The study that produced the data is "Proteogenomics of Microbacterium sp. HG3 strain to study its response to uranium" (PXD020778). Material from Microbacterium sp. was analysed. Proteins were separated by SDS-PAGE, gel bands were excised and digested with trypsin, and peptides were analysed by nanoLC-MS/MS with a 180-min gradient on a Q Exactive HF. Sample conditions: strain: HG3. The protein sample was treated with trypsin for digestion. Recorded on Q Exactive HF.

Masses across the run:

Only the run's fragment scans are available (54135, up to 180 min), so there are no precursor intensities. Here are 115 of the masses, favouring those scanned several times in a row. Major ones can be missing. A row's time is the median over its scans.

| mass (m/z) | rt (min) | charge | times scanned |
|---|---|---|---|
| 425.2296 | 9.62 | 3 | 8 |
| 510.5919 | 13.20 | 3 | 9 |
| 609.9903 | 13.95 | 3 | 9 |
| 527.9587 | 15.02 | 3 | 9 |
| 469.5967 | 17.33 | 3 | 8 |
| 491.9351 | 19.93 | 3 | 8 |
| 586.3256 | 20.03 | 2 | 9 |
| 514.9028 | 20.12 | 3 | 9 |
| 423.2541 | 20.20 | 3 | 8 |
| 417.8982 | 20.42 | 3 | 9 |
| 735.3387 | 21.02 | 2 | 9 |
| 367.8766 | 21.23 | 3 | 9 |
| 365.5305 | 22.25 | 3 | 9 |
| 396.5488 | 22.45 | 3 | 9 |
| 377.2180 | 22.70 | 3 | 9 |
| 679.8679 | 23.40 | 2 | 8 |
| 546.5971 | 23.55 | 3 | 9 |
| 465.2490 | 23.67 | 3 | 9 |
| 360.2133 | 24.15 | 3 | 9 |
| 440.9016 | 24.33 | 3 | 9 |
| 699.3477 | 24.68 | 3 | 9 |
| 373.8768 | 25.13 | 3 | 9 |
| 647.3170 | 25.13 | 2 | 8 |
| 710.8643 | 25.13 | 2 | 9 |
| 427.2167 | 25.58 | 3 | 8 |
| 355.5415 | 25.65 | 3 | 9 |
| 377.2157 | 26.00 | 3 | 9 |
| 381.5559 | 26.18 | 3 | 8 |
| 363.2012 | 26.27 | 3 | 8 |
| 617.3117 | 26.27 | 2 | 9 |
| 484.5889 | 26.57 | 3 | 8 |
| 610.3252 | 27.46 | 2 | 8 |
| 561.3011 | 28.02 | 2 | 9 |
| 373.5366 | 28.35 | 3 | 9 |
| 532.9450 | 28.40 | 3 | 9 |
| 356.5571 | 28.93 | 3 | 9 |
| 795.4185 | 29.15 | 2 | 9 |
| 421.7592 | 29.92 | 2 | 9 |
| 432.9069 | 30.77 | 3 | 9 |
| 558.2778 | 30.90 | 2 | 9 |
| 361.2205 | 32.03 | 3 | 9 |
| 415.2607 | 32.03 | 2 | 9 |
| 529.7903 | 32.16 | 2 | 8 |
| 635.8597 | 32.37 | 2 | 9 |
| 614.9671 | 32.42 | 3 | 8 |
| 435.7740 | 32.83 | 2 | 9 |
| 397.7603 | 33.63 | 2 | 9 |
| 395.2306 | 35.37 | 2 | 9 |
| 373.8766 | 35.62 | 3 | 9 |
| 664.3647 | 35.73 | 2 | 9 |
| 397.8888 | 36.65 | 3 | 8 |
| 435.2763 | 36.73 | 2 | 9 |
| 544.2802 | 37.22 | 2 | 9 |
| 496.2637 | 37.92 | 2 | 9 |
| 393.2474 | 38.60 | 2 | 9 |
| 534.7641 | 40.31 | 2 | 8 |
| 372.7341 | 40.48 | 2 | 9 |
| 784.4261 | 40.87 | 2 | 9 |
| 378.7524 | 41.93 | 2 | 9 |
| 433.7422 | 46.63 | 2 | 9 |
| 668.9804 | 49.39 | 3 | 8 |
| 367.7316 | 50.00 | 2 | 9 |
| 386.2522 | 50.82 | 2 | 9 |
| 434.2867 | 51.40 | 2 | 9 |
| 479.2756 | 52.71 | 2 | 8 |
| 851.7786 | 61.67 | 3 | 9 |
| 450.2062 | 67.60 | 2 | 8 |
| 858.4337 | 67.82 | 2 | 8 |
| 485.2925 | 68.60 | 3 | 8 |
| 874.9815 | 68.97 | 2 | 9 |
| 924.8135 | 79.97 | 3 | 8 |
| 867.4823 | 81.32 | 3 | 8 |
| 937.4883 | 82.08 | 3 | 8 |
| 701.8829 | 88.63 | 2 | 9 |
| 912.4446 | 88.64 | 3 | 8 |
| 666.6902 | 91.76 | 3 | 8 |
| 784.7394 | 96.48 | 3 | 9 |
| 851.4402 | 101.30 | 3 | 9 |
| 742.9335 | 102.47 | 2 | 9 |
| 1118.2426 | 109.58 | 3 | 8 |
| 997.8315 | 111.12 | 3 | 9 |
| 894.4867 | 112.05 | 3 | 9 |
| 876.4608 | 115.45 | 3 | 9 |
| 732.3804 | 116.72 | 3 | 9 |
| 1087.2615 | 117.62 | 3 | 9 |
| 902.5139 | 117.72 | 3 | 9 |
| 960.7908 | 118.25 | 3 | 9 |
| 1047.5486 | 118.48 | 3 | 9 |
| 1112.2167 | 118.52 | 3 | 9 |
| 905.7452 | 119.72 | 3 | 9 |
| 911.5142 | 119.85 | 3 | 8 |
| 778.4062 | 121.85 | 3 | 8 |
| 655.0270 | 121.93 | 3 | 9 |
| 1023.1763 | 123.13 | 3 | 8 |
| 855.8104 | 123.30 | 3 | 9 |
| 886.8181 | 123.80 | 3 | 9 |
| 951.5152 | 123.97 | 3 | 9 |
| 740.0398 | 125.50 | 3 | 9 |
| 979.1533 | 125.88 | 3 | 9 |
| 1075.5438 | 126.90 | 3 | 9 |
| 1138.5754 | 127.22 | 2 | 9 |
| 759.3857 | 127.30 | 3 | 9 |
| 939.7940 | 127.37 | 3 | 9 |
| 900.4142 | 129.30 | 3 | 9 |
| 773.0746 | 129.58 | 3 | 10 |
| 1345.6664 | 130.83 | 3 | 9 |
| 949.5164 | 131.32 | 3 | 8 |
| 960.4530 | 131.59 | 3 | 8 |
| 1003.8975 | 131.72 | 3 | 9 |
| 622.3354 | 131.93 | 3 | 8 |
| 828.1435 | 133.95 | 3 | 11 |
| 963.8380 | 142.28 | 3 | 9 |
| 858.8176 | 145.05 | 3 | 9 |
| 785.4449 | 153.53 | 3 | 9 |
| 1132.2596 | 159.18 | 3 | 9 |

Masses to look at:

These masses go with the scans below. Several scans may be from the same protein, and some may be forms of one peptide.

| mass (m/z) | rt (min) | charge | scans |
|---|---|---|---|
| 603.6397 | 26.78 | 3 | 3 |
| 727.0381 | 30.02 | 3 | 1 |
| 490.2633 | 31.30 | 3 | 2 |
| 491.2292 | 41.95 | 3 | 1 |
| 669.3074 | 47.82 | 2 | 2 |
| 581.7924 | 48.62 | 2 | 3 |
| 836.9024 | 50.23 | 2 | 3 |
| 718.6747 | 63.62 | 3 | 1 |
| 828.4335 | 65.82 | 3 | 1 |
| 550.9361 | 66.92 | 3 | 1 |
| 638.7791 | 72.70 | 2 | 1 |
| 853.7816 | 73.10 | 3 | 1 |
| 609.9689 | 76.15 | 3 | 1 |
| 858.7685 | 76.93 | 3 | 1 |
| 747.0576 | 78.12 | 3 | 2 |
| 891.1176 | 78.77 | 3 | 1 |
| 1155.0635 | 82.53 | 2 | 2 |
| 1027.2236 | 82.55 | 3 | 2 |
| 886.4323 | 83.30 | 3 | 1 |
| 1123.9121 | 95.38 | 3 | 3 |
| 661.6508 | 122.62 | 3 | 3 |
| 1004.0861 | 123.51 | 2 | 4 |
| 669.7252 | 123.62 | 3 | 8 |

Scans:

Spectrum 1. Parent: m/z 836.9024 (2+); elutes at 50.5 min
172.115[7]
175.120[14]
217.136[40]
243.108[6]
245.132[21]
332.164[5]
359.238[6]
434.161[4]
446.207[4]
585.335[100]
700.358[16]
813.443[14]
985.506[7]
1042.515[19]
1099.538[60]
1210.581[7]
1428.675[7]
Top hit: MLSNQGGGDIDPEALR (0.99)
Fragment ions: [(175.12, "y1"), (217.14, "a2"), (243.11, "internal NQ"), (245.13, "b2"), (332.16, "b3"), (359.24, "y3"), (446.21, "b4"), (585.34, "y5"), (700.36, "y6"), (813.44, "y7"), (985.51, "y9"), (1042.52, "y10"), (1099.54, "y11"), (1210.58, "y12-NH3"), (1428.68, "y14")]

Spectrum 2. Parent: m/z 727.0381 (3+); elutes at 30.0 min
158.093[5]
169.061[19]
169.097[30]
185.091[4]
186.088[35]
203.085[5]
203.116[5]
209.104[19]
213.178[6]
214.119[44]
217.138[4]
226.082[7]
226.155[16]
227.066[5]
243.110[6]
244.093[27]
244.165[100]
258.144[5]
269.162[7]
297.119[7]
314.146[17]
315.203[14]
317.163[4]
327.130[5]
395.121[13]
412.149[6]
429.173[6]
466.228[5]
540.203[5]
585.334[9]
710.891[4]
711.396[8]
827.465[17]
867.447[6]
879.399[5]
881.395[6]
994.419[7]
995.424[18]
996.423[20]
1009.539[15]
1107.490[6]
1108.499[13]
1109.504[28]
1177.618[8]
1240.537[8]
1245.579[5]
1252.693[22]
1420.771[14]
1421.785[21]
Top hit: ANQDQTTPAPAEKELAQAAPK (0.90)
Fragment ions: [(158.09, "a2"), (169.06, "b2-NH3"), (169.10, "internal PA"), (186.09, "b2"), (226.16, "y2-H2O"), (243.11, "internal NQ"), (244.09, "internal QD"), (244.17, "y2"), (258.14, "internal EK"), (297.12, "b3-NH3"), (314.15, "b3"), (315.20, "y3"), (412.15, "b4-NH3"), (429.17, "b4"), (466.23, "internal PAPAE"), (540.20, "b5-NH3"), (585.33, "y6"), (710.89, "y14^2"), (827.47, "y8"), (1252.69, "y12"), (1420.77, "y14"), (1421.79, "y14 M+1")]

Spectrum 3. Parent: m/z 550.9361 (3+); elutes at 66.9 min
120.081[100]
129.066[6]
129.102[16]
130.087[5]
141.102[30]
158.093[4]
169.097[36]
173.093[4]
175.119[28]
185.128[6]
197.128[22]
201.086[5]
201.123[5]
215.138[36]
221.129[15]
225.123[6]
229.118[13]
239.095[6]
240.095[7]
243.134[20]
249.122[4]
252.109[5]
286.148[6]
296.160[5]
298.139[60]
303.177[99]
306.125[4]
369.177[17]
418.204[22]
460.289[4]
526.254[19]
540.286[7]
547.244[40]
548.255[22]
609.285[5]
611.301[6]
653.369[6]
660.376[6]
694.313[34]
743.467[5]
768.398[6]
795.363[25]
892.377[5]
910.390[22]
Top hit: no reliable match

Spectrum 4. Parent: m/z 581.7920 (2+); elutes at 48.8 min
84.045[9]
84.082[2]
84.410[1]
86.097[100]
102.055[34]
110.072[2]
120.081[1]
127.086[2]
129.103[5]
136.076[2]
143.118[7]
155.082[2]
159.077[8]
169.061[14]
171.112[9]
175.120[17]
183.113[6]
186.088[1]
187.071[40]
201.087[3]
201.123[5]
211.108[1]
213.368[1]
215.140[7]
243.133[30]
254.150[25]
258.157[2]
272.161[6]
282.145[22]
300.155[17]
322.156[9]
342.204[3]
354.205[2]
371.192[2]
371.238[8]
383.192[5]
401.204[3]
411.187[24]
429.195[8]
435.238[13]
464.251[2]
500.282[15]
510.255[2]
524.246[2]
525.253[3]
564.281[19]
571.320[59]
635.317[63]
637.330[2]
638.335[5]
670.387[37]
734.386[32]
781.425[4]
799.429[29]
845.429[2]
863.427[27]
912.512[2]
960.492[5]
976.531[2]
Top hit: EGLEVAELM[Oxidation]R (0.99)
Fragment ions: [(84.05, "imm(E-H2O)"), (86.10, "imm(L/I)"), (102.06, "a1"), (143.12, "internal GL-CO"), (159.08, "a2"), (169.06, "b2-H2O"), (171.11, "internal GL"), (175.12, "y1"), (187.07, "b2"), (201.09, "internal AE"), (215.14, "internal LE-CO"), (243.13, "internal LE"), (258.16, "y2-CH4SO"), (272.16, "a3"), (282.15, "b3-H2O"), (300.16, "b3"), (322.16, "y2"), (342.20, "internal LEV"), (371.24, "y3-CH4SO"), (401.20, "a4"), (411.19, "b4-H2O"), (429.20, "b4"), (435.24, "y3"), (500.28, "y4-CH4SO"), (510.26, "b5-H2O"), (564.28, "y4"), (571.32, "y5-CH4SO"), (635.32, "y5"), (670.39, "y6-CH4SO"), (734.39, "y6"), (799.43, "y7-CH4SO"), (863.43, "y7"), (912.51, "y8-CH4SO")]

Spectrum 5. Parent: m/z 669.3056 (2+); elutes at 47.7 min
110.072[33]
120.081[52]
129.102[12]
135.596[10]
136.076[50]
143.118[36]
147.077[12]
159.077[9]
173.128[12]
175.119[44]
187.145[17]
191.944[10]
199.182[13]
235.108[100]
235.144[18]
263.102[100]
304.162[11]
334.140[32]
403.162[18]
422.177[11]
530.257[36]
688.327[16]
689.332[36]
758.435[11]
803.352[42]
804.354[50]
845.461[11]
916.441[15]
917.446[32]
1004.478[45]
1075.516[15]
Top hit: DFASIDSAPEER selected as M+1 (0.90)
Fragment ions: [(120.08, "imm(F)"), (159.08, "internal AS"), (175.12, "y1"), (235.11, "a2"), (263.10, "b2"), (304.16, "y2"), (334.14, "b3"), (403.16, "b4-H2O"), (530.26, "y4"), (688.33, "y6"), (689.33, "y6 M+1"), (803.35, "y7"), (804.35, "y7 M+1"), (916.44, "y8"), (917.45, "y8 M+1")]

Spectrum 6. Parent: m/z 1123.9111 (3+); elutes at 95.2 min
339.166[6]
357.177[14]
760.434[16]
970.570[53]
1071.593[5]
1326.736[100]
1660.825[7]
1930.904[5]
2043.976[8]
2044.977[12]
Top hit: DAPTPEYTEATLRDEAGLLPGTTPIGGGTILSR (0.60)
Fragment ions: [(357.18, "internal PGTT"), (760.43, "y8"), (970.57, "y10"), (1326.74, "y14"), (1930.90, "b18"), (2043.98, "b19"), (2044.98, "b19 M+1")]

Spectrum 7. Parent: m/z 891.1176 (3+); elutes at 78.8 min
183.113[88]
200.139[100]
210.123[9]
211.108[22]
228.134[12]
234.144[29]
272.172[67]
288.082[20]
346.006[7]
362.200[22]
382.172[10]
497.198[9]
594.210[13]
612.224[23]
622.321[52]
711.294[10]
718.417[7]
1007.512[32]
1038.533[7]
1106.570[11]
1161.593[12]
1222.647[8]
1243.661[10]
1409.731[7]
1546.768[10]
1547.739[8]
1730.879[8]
Top hit: QVGDDGGVVLALTSDHVTGNLPYGASK selected as M+1 (0.90)
Fragment ions: [(200.14, "a2"), (210.12, "b2-H2O"), (211.11, "b2-NH3"), (228.13, "b2"), (234.14, "y2"), (288.08, "internal GDD"), (362.20, "y4"), (382.17, "b4-H2O"), (497.20, "b5-H2O"), (612.22, "b7-NH3"), (622.32, "y6"), (711.29, "b8-NH3"), (1007.51, "y10"), (1106.57, "y11"), (1243.66, "y12"), (1546.77, "y15"), (1547.74, "b16-NH3"), (1730.88, "y17")]

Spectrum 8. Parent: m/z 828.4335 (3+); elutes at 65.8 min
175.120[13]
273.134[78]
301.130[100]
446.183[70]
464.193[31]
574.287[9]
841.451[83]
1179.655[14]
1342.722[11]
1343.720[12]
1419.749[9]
Top hit: HYYPSIFRPGPVIDPVAGAEAAR (0.90)
Fragment ions: [(175.12, "y1"), (273.13, "a2"), (301.13, "b2"), (446.18, "b3-H2O"), (464.19, "b3"), (574.29, "y6"), (841.45, "y9"), (1419.75, "y15")]

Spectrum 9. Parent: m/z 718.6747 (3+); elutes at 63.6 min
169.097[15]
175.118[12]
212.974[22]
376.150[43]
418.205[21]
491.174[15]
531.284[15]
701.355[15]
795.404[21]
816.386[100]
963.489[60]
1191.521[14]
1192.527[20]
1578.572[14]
Top hit: RGASETVDPYDPATYLGEGR (0.90)
Fragment ions: [(169.10, "internal PA"), (175.12, "y1"), (376.15, "internal DPY"), (418.21, "y4"), (491.17, "internal DPYD"), (531.28, "y5"), (701.36, "b7"), (795.40, "y7"), (816.39, "b8"), (963.49, "y9"), (1191.52, "b11"), (1192.53, "b11 M+1")]

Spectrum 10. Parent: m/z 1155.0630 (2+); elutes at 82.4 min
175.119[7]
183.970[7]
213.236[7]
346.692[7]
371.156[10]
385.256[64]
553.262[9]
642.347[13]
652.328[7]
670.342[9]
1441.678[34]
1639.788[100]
Top hit: VPEGSSLPTPDDVDTLDADPLR (0.60)
Fragment ions: [(175.12, "y1"), (371.16, "internal PEGS"), (385.26, "y3"), (642.35, "a7"), (652.33, "b7-H2O"), (670.34, "b7"), (1441.68, "y13"), (1639.79, "y15")]

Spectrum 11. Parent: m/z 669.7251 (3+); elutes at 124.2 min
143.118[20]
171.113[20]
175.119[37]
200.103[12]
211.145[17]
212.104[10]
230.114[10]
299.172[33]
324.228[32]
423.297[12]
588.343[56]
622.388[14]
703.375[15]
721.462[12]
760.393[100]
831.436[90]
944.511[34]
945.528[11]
Top hit: VAQPLIVAASLIAGDALTQR (0.99)
Fragment ions: [(143.12, "a2"), (171.11, "b2"), (175.12, "y1"), (200.10, "internal AQ"), (211.15, "internal PL"), (212.10, "internal TQ-H2O"), (230.11, "internal TQ"), (299.17, "b3"), (324.23, "internal PLI"), (423.30, "internal PLIV"), (588.34, "y5"), (622.39, "b6"), (703.38, "y6"), (721.46, "b7"), (760.39, "y7"), (831.44, "y8"), (944.51, "y9"), (945.53, "y19-H2O^2")]

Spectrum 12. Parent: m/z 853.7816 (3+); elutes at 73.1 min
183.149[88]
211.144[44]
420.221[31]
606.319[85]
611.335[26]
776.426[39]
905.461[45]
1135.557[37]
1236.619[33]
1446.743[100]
Top hit: AASAAITGASVGGVPITTEEGLSVGSTR (0.90)
Fragment ions: [(183.15, "internal PI-CO"), (211.14, "internal PI"), (420.22, "y4"), (606.32, "y6"), (776.43, "y8"), (905.46, "y9"), (1135.56, "y11"), (1236.62, "y12"), (1446.74, "y14")]

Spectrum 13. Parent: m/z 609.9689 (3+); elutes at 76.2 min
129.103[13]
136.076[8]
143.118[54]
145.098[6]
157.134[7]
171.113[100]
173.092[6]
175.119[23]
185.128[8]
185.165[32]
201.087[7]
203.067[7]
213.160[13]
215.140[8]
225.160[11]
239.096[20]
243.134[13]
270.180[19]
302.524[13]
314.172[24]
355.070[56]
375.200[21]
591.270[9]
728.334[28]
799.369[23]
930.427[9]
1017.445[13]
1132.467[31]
Top hit: VAVLEALDSMAHTDAER (0.99)
Fragment ions: [(143.12, "a2"), (157.13, "internal AL-CO"), (171.11, "b2"), (173.09, "internal EA-CO"), (175.12, "y1"), (185.13, "internal AL"), (185.17, "internal VL-CO"), (201.09, "internal EA"), (203.07, "internal DS"), (213.16, "internal VL"), (215.14, "internal LE-CO"), (243.13, "internal LE"), (270.18, "b3"), (314.17, "internal LEA"), (375.20, "y3"), (591.27, "y5"), (728.33, "y6"), (799.37, "y7"), (1017.45, "y9"), (1132.47, "y10")]

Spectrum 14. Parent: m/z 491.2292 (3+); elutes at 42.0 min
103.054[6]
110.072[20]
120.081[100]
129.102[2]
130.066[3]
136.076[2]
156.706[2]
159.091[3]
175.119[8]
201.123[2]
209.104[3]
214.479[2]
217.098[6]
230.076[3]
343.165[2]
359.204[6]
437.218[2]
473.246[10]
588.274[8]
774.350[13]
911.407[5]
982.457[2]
Top hit: FNDLAHWDNPSR (0.99)
Fragment ions: [(110.07, "imm(H)"), (120.08, "imm(F)"), (159.09, "imm(W)"), (175.12, "y1"), (209.10, "internal AH"), (230.08, "internal ND"), (359.20, "y3"), (473.25, "y4"), (588.27, "y5"), (774.35, "y6"), (911.41, "y7"), (982.46, "y8")]

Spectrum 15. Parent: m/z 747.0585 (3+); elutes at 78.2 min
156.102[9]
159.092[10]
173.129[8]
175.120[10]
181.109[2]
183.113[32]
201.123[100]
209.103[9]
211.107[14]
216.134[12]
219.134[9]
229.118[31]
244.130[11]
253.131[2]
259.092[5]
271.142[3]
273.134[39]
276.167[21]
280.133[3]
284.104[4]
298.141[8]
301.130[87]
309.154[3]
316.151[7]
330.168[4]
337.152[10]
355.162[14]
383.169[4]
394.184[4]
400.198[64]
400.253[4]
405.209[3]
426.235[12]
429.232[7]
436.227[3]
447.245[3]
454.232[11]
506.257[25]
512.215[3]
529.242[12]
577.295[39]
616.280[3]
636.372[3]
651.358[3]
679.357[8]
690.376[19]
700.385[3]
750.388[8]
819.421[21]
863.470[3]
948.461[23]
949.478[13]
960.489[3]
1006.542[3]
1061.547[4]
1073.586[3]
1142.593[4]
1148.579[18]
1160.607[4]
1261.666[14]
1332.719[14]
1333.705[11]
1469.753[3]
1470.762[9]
Top hit: EVSGVLNAHALSIEELATETR (0.99)
Fragment ions: [(175.12, "y1"), (181.11, "internal AH-CO"), (201.12, "a2"), (209.10, "internal AH"), (211.11, "b2-H2O"), (229.12, "b2"), (244.13, "internal VSG"), (259.09, "internal EE"), (276.17, "y2"), (298.14, "b3-H2O"), (316.15, "b3"), (330.17, "internal SIE"), (355.16, "b4-H2O"), (394.18, "internal NAHA"), (405.21, "y3"), (436.23, "internal LNAH"), (454.23, "b9^2"), (506.26, "y4"), (577.30, "y5"), (690.38, "y6"), (819.42, "y7"), (948.46, "y8"), (960.49, "b10-H2O"), (1061.55, "y9"), (1148.58, "y10"), (1160.61, "b12-H2O"), (1261.67, "y11"), (1469.75, "y13")]

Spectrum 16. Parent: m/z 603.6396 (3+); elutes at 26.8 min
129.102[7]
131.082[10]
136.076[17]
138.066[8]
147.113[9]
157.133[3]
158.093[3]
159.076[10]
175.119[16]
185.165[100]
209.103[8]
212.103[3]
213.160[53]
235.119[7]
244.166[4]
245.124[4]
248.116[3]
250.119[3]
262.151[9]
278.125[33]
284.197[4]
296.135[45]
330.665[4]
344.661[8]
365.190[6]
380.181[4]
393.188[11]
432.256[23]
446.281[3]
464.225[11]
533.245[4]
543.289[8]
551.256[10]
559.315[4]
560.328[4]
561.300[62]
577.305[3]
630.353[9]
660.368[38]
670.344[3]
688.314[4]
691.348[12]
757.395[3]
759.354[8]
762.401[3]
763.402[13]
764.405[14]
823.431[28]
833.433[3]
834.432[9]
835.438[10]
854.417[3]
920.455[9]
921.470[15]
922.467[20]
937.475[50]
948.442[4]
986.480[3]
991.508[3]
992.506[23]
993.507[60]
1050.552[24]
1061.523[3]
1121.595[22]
Top hit: SAHPSAHALNYVEAVSR (0.99)
Fragment ions: [(131.08, "a2"), (136.08, "imm(Y)"), (158.09, "y1-NH3"), (159.08, "b2"), (175.12, "y1"), (209.10, "internal AH"), (235.12, "internal HP"), (245.12, "y2-NH3"), (262.15, "y2"), (278.13, "b3-H2O"), (296.14, "b3"), (344.66, "b7^2"), (365.19, "a4"), (380.18, "b8^2"), (393.19, "b4"), (432.26, "y4"), (464.23, "internal PSAHA"), (533.25, "b6-H2O"), (543.29, "y5-H2O"), (551.26, "b6"), (561.30, "y5"), (577.31, "internal PSAHAL"), (660.37, "y6"), (688.31, "b7"), (757.40, "y14^2"), (759.35, "b8"), (823.43, "y7"), (920.46, "y8-NH3"), (937.48, "y8"), (986.48, "b10"), (1050.55, "y9"), (1121.60, "y10")]

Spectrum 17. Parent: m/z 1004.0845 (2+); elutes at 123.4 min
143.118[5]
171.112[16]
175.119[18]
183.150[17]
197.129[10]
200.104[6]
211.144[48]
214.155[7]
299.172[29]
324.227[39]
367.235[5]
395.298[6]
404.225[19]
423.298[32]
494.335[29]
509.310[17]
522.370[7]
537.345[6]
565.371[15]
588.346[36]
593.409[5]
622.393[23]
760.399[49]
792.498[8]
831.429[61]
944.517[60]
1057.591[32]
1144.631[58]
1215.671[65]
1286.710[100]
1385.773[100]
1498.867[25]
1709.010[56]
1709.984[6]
The same neutral mass as scan 11, at another charge. Shared peaks include scan 11's b2, b3, b6, y1, y5, y7, y8 and y9.
Top hit: VAQPLIVAASLIAGDALTQR (0.99)
Fragment ions: [(143.12, "a2"), (171.11, "b2"), (175.12, "y1"), (183.15, "internal PL-CO"), (200.10, "internal AQ"), (211.14, "internal PL"), (299.17, "b3"), (324.23, "internal PLI"), (404.23, "y3"), (423.30, "internal PLIV"), (494.34, "internal PLIVA"), (509.31, "b5"), (565.37, "internal PLIVAA"), (588.35, "y5"), (622.39, "b6"), (760.40, "y7"), (792.50, "b8"), (831.43, "y8"), (944.52, "y9"), (1057.59, "y10"), (1144.63, "y11"), (1215.67, "y12"), (1286.71, "y13"), (1385.77, "y14"), (1498.87, "y15"), (1709.01, "y17")]

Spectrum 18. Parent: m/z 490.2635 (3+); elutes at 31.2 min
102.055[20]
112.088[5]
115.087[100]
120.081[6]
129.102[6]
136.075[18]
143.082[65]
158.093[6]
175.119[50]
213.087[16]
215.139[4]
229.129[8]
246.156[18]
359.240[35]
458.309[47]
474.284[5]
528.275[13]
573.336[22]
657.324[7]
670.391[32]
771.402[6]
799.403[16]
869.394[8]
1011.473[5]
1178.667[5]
Top hit: AAELREEPDVLAR (0.99)
Fragment ions: [(102.06, "imm(E)"), (112.09, "imm(R-NH3)"), (115.09, "a2"), (143.08, "b2"), (158.09, "y1-NH3"), (175.12, "y1"), (213.09, "internal PD"), (229.13, "y2-NH3"), (246.16, "y2"), (359.24, "y3"), (458.31, "y4"), (528.28, "internal ELRE"), (573.34, "y5"), (670.39, "y6"), (771.40, "a7"), (799.40, "b7"), (1011.47, "b9")]

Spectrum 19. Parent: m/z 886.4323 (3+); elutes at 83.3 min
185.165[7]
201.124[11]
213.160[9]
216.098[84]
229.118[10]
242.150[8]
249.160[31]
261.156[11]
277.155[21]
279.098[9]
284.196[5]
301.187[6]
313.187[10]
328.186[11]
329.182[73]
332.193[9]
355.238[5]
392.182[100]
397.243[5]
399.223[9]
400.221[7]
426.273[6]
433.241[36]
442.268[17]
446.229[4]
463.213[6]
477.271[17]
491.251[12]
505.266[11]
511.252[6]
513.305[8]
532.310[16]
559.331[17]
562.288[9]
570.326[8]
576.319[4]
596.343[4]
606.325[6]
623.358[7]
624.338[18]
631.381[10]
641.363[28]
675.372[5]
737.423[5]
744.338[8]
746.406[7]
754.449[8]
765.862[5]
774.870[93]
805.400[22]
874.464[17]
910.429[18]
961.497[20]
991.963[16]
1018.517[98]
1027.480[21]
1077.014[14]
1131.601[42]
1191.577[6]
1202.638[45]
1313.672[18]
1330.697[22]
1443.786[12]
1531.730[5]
Top hit: LYDIVAYGVDPETSTIDMDEVRR (0.90)
Fragment ions: [(249.16, "a2"), (277.16, "b2"), (284.20, "internal IVA"), (328.19, "internal DIV"), (392.18, "b3"), (399.22, "internal DIVA"), (477.27, "a4"), (491.25, "internal YDIV"), (505.27, "b4"), (559.33, "y4"), (675.37, "b6"), (765.86, "y13-H2O^2"), (774.87, "y13^2"), (805.40, "y6"), (910.43, "y16^2"), (991.96, "y17^2"), (1027.48, "y18^2"), (1077.01, "y19^2")]
Probable co-eluting peptide: TNILQAIGSGADVVTANK, charge 2, m/z 886.48; its peaks: b2 216.10, y2 261.16, b3 329.18, y3 332.19, y4 433.24, b4 442.27, y5 532.31, b5 570.33, y6 631.38, b6 641.36, y7 746.41, b7 754.45, y9 874.46, y10 961.50, y11 1018.52, y12 1131.60, y13 1202.64, y14 1330.70, y15 1443.79

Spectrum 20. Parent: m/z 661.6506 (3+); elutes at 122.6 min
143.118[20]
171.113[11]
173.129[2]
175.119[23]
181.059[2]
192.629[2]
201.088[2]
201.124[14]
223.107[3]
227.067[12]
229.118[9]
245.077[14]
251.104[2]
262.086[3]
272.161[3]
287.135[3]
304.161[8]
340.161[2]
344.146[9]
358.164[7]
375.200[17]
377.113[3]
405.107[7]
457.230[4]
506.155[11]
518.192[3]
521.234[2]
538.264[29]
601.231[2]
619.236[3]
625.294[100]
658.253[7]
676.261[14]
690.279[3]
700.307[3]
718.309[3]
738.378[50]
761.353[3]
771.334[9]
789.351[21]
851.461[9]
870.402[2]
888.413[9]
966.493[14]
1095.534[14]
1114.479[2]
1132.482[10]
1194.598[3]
Top hit: AVTC[Carbamidomethyl]DEIVEDLLSYAER (0.99)
Fragment ions: [(143.12, "a2"), (171.11, "b2"), (173.13, "internal VT-CO"), (175.12, "y1"), (201.09, "internal AE"), (201.12, "internal VT"), (223.11, "internal SY-CO"), (227.07, "internal DE-H2O"), (229.12, "internal VE"), (245.08, "internal DE"), (251.10, "internal SY"), (262.09, "internal TC[Carbamidomethyl]"), (272.16, "b3"), (287.14, "y2-NH3"), (304.16, "y2"), (344.15, "internal VED"), (358.16, "internal DEI"), (375.20, "y3"), (377.11, "internal TC[Carbamidomethyl]D"), (405.11, "internal C[Carbamidomethyl]DE"), (457.23, "internal DEIV"), (506.16, "internal TC[Carbamidomethyl]DE"), (518.19, "internal C[Carbamidomethyl]DEI"), (521.23, "y4-NH3"), (538.26, "y4"), (625.29, "y5"), (658.25, "b6-H2O"), (676.26, "b6"), (738.38, "y6"), (761.35, "a7"), (771.33, "b7-H2O"), (789.35, "b7"), (851.46, "y7"), (870.40, "b8-H2O"), (888.41, "b8"), (966.49, "y8"), (1095.53, "y9"), (1114.48, "b10-H2O"), (1132.48, "b10"), (1194.60, "y10")]

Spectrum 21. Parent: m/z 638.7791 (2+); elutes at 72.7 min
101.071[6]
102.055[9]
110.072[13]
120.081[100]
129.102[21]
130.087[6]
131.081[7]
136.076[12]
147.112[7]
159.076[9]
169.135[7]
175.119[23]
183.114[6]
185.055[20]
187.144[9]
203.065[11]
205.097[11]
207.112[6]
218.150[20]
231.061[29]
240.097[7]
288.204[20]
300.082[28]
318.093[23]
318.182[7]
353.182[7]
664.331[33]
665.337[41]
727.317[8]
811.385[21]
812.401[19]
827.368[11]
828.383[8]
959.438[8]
Top hit: DDSFFPYADAK selected as M+1 (0.85)
Fragment ions: [(120.08, "imm(F)"), (129.10, "y1-H2O"), (130.09, "y1-NH3"), (136.08, "imm(Y)"), (147.11, "y1"), (203.07, "a2"), (218.15, "y2"), (231.06, "b2"), (300.08, "b3-H2O"), (318.09, "b3"), (664.33, "y6"), (665.34, "y6 M+1"), (811.39, "y7")]

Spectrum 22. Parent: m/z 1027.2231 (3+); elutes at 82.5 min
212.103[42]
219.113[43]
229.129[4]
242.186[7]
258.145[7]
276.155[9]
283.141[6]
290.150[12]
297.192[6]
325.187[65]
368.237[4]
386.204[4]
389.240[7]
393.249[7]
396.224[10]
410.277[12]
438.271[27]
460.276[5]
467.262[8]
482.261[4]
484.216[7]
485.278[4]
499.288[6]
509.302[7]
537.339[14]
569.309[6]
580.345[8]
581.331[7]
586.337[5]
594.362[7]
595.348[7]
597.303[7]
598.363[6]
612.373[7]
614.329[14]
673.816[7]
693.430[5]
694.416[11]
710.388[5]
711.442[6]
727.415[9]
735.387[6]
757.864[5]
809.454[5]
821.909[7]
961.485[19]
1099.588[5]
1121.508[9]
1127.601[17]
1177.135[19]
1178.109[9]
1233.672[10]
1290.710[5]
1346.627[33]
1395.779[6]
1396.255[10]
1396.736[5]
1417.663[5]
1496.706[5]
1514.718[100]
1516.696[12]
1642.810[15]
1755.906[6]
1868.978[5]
Top hit: FAAPNLIVGNTILLKPAPQC[Carbamidomethyl]PESSTAIEK (0.99)
Fragment ions: [(212.10, "internal PN"), (219.11, "b2"), (242.19, "internal LK"), (258.15, "y2-H2O"), (276.16, "y2"), (283.14, "internal APN"), (290.15, "b3"), (297.19, "internal KPA"), (325.19, "internal PNL"), (386.20, "internal GNTI"), (389.24, "y3"), (396.22, "internal APNL"), (410.28, "internal LKPA"), (438.27, "internal PNLI"), (460.28, "y4"), (484.22, "b5-NH3"), (537.34, "internal PNLIV"), (586.34, "a6"), (594.36, "internal PNLIVG"), (597.30, "b6-NH3"), (614.33, "b6"), (673.82, "y12^2"), (710.39, "b7-NH3"), (727.42, "b7"), (735.39, "y7"), (757.86, "y14^2"), (809.45, "b8-NH3"), (821.91, "y15^2"), (961.49, "y9"), (1121.51, "y10"), (1127.60, "y21^2"), (1177.14, "y22^2"), (1233.67, "y23^2"), (1346.63, "y12"), (1417.66, "y13"), (1496.71, "y14-H2O"), (1514.72, "y14"), (1642.81, "y15"), (1755.91, "y16"), (1868.98, "y17")]

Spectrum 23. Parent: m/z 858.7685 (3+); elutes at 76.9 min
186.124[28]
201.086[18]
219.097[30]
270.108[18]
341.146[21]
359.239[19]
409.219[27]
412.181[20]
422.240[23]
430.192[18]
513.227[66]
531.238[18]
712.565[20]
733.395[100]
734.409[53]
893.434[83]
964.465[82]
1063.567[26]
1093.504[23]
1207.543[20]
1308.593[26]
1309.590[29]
Top hit: ESAASTPPGAVLLATNEAC[Carbamidomethyl]PVQAYR selected as M+1 (0.90)
Fragment ions: [(201.09, "internal EA"), (270.11, "b3-H2O"), (341.15, "b4-H2O"), (409.22, "y3"), (422.24, "internal PPGAV"), (733.40, "y6"), (893.43, "y7"), (964.47, "y8"), (1093.50, "y9"), (1207.54, "y10"), (1308.59, "y11"), (1309.59, "y11 M+1")]

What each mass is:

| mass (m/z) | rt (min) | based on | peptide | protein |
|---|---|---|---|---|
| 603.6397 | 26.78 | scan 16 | SAHPSAHALNYVEAVSR | - |
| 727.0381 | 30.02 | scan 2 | ANQDQTTPAPAEKELAQAAPK | - |
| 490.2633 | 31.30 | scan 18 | AAELREEPDVLAR | - |
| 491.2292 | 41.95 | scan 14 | FNDLAHWDNPSR | - |
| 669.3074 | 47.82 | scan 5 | DFASIDSAPEER selected as M+1 | tuf |
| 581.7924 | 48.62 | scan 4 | EGLEVAELM[Oxidation]R | - |
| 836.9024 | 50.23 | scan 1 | MLSNQGGGDIDPEALR | - |
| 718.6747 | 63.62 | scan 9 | RGASETVDPYDPATYLGEGR | - |
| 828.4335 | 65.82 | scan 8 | HYYPSIFRPGPVIDPVAGAEAAR | - |
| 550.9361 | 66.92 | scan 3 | not assigned | - |
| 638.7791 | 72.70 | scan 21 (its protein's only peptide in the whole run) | DDSFFPYADAK selected as M+1 | SDR family oxidoreductase (A0ACD4BAB1) (rests on one peptide) |
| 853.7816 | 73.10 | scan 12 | AASAAITGASVGGVPITTEEGLSVGSTR | - |
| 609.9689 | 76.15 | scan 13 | VAVLEALDSMAHTDAER | - |
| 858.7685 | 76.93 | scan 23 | ESAASTPPGAVLLATNEAC[Carbamidomethyl]PVQAYR selected as M+1 | GMP synthase (A0ACD4B4I4) |
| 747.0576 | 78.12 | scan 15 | EVSGVLNAHALSIEELATETR | - |
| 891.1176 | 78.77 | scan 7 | QVGDDGGVVLALTSDHVTGNLPYGASK selected as M+1 | - |
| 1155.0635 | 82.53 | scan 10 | VPEGSSLPTPDDVDTLDADPLR (uncertain) | - |
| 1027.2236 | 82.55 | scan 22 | FAAPNLIVGNTILLKPAPQC[Carbamidomethyl]PESSTAIEK | - |
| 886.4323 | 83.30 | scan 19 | LYDIVAYGVDPETSTIDMDEVRR | - |
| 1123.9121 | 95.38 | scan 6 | DAPTPEYTEATLRDEAGLLPGTTPIGGGTILSR (uncertain) | - |
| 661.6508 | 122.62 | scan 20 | AVTC[Carbamidomethyl]DEIVEDLLSYAER | - |
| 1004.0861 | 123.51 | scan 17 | VAQPLIVAASLIAGDALTQR | - |
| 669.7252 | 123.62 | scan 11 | VAQPLIVAASLIAGDALTQR | - |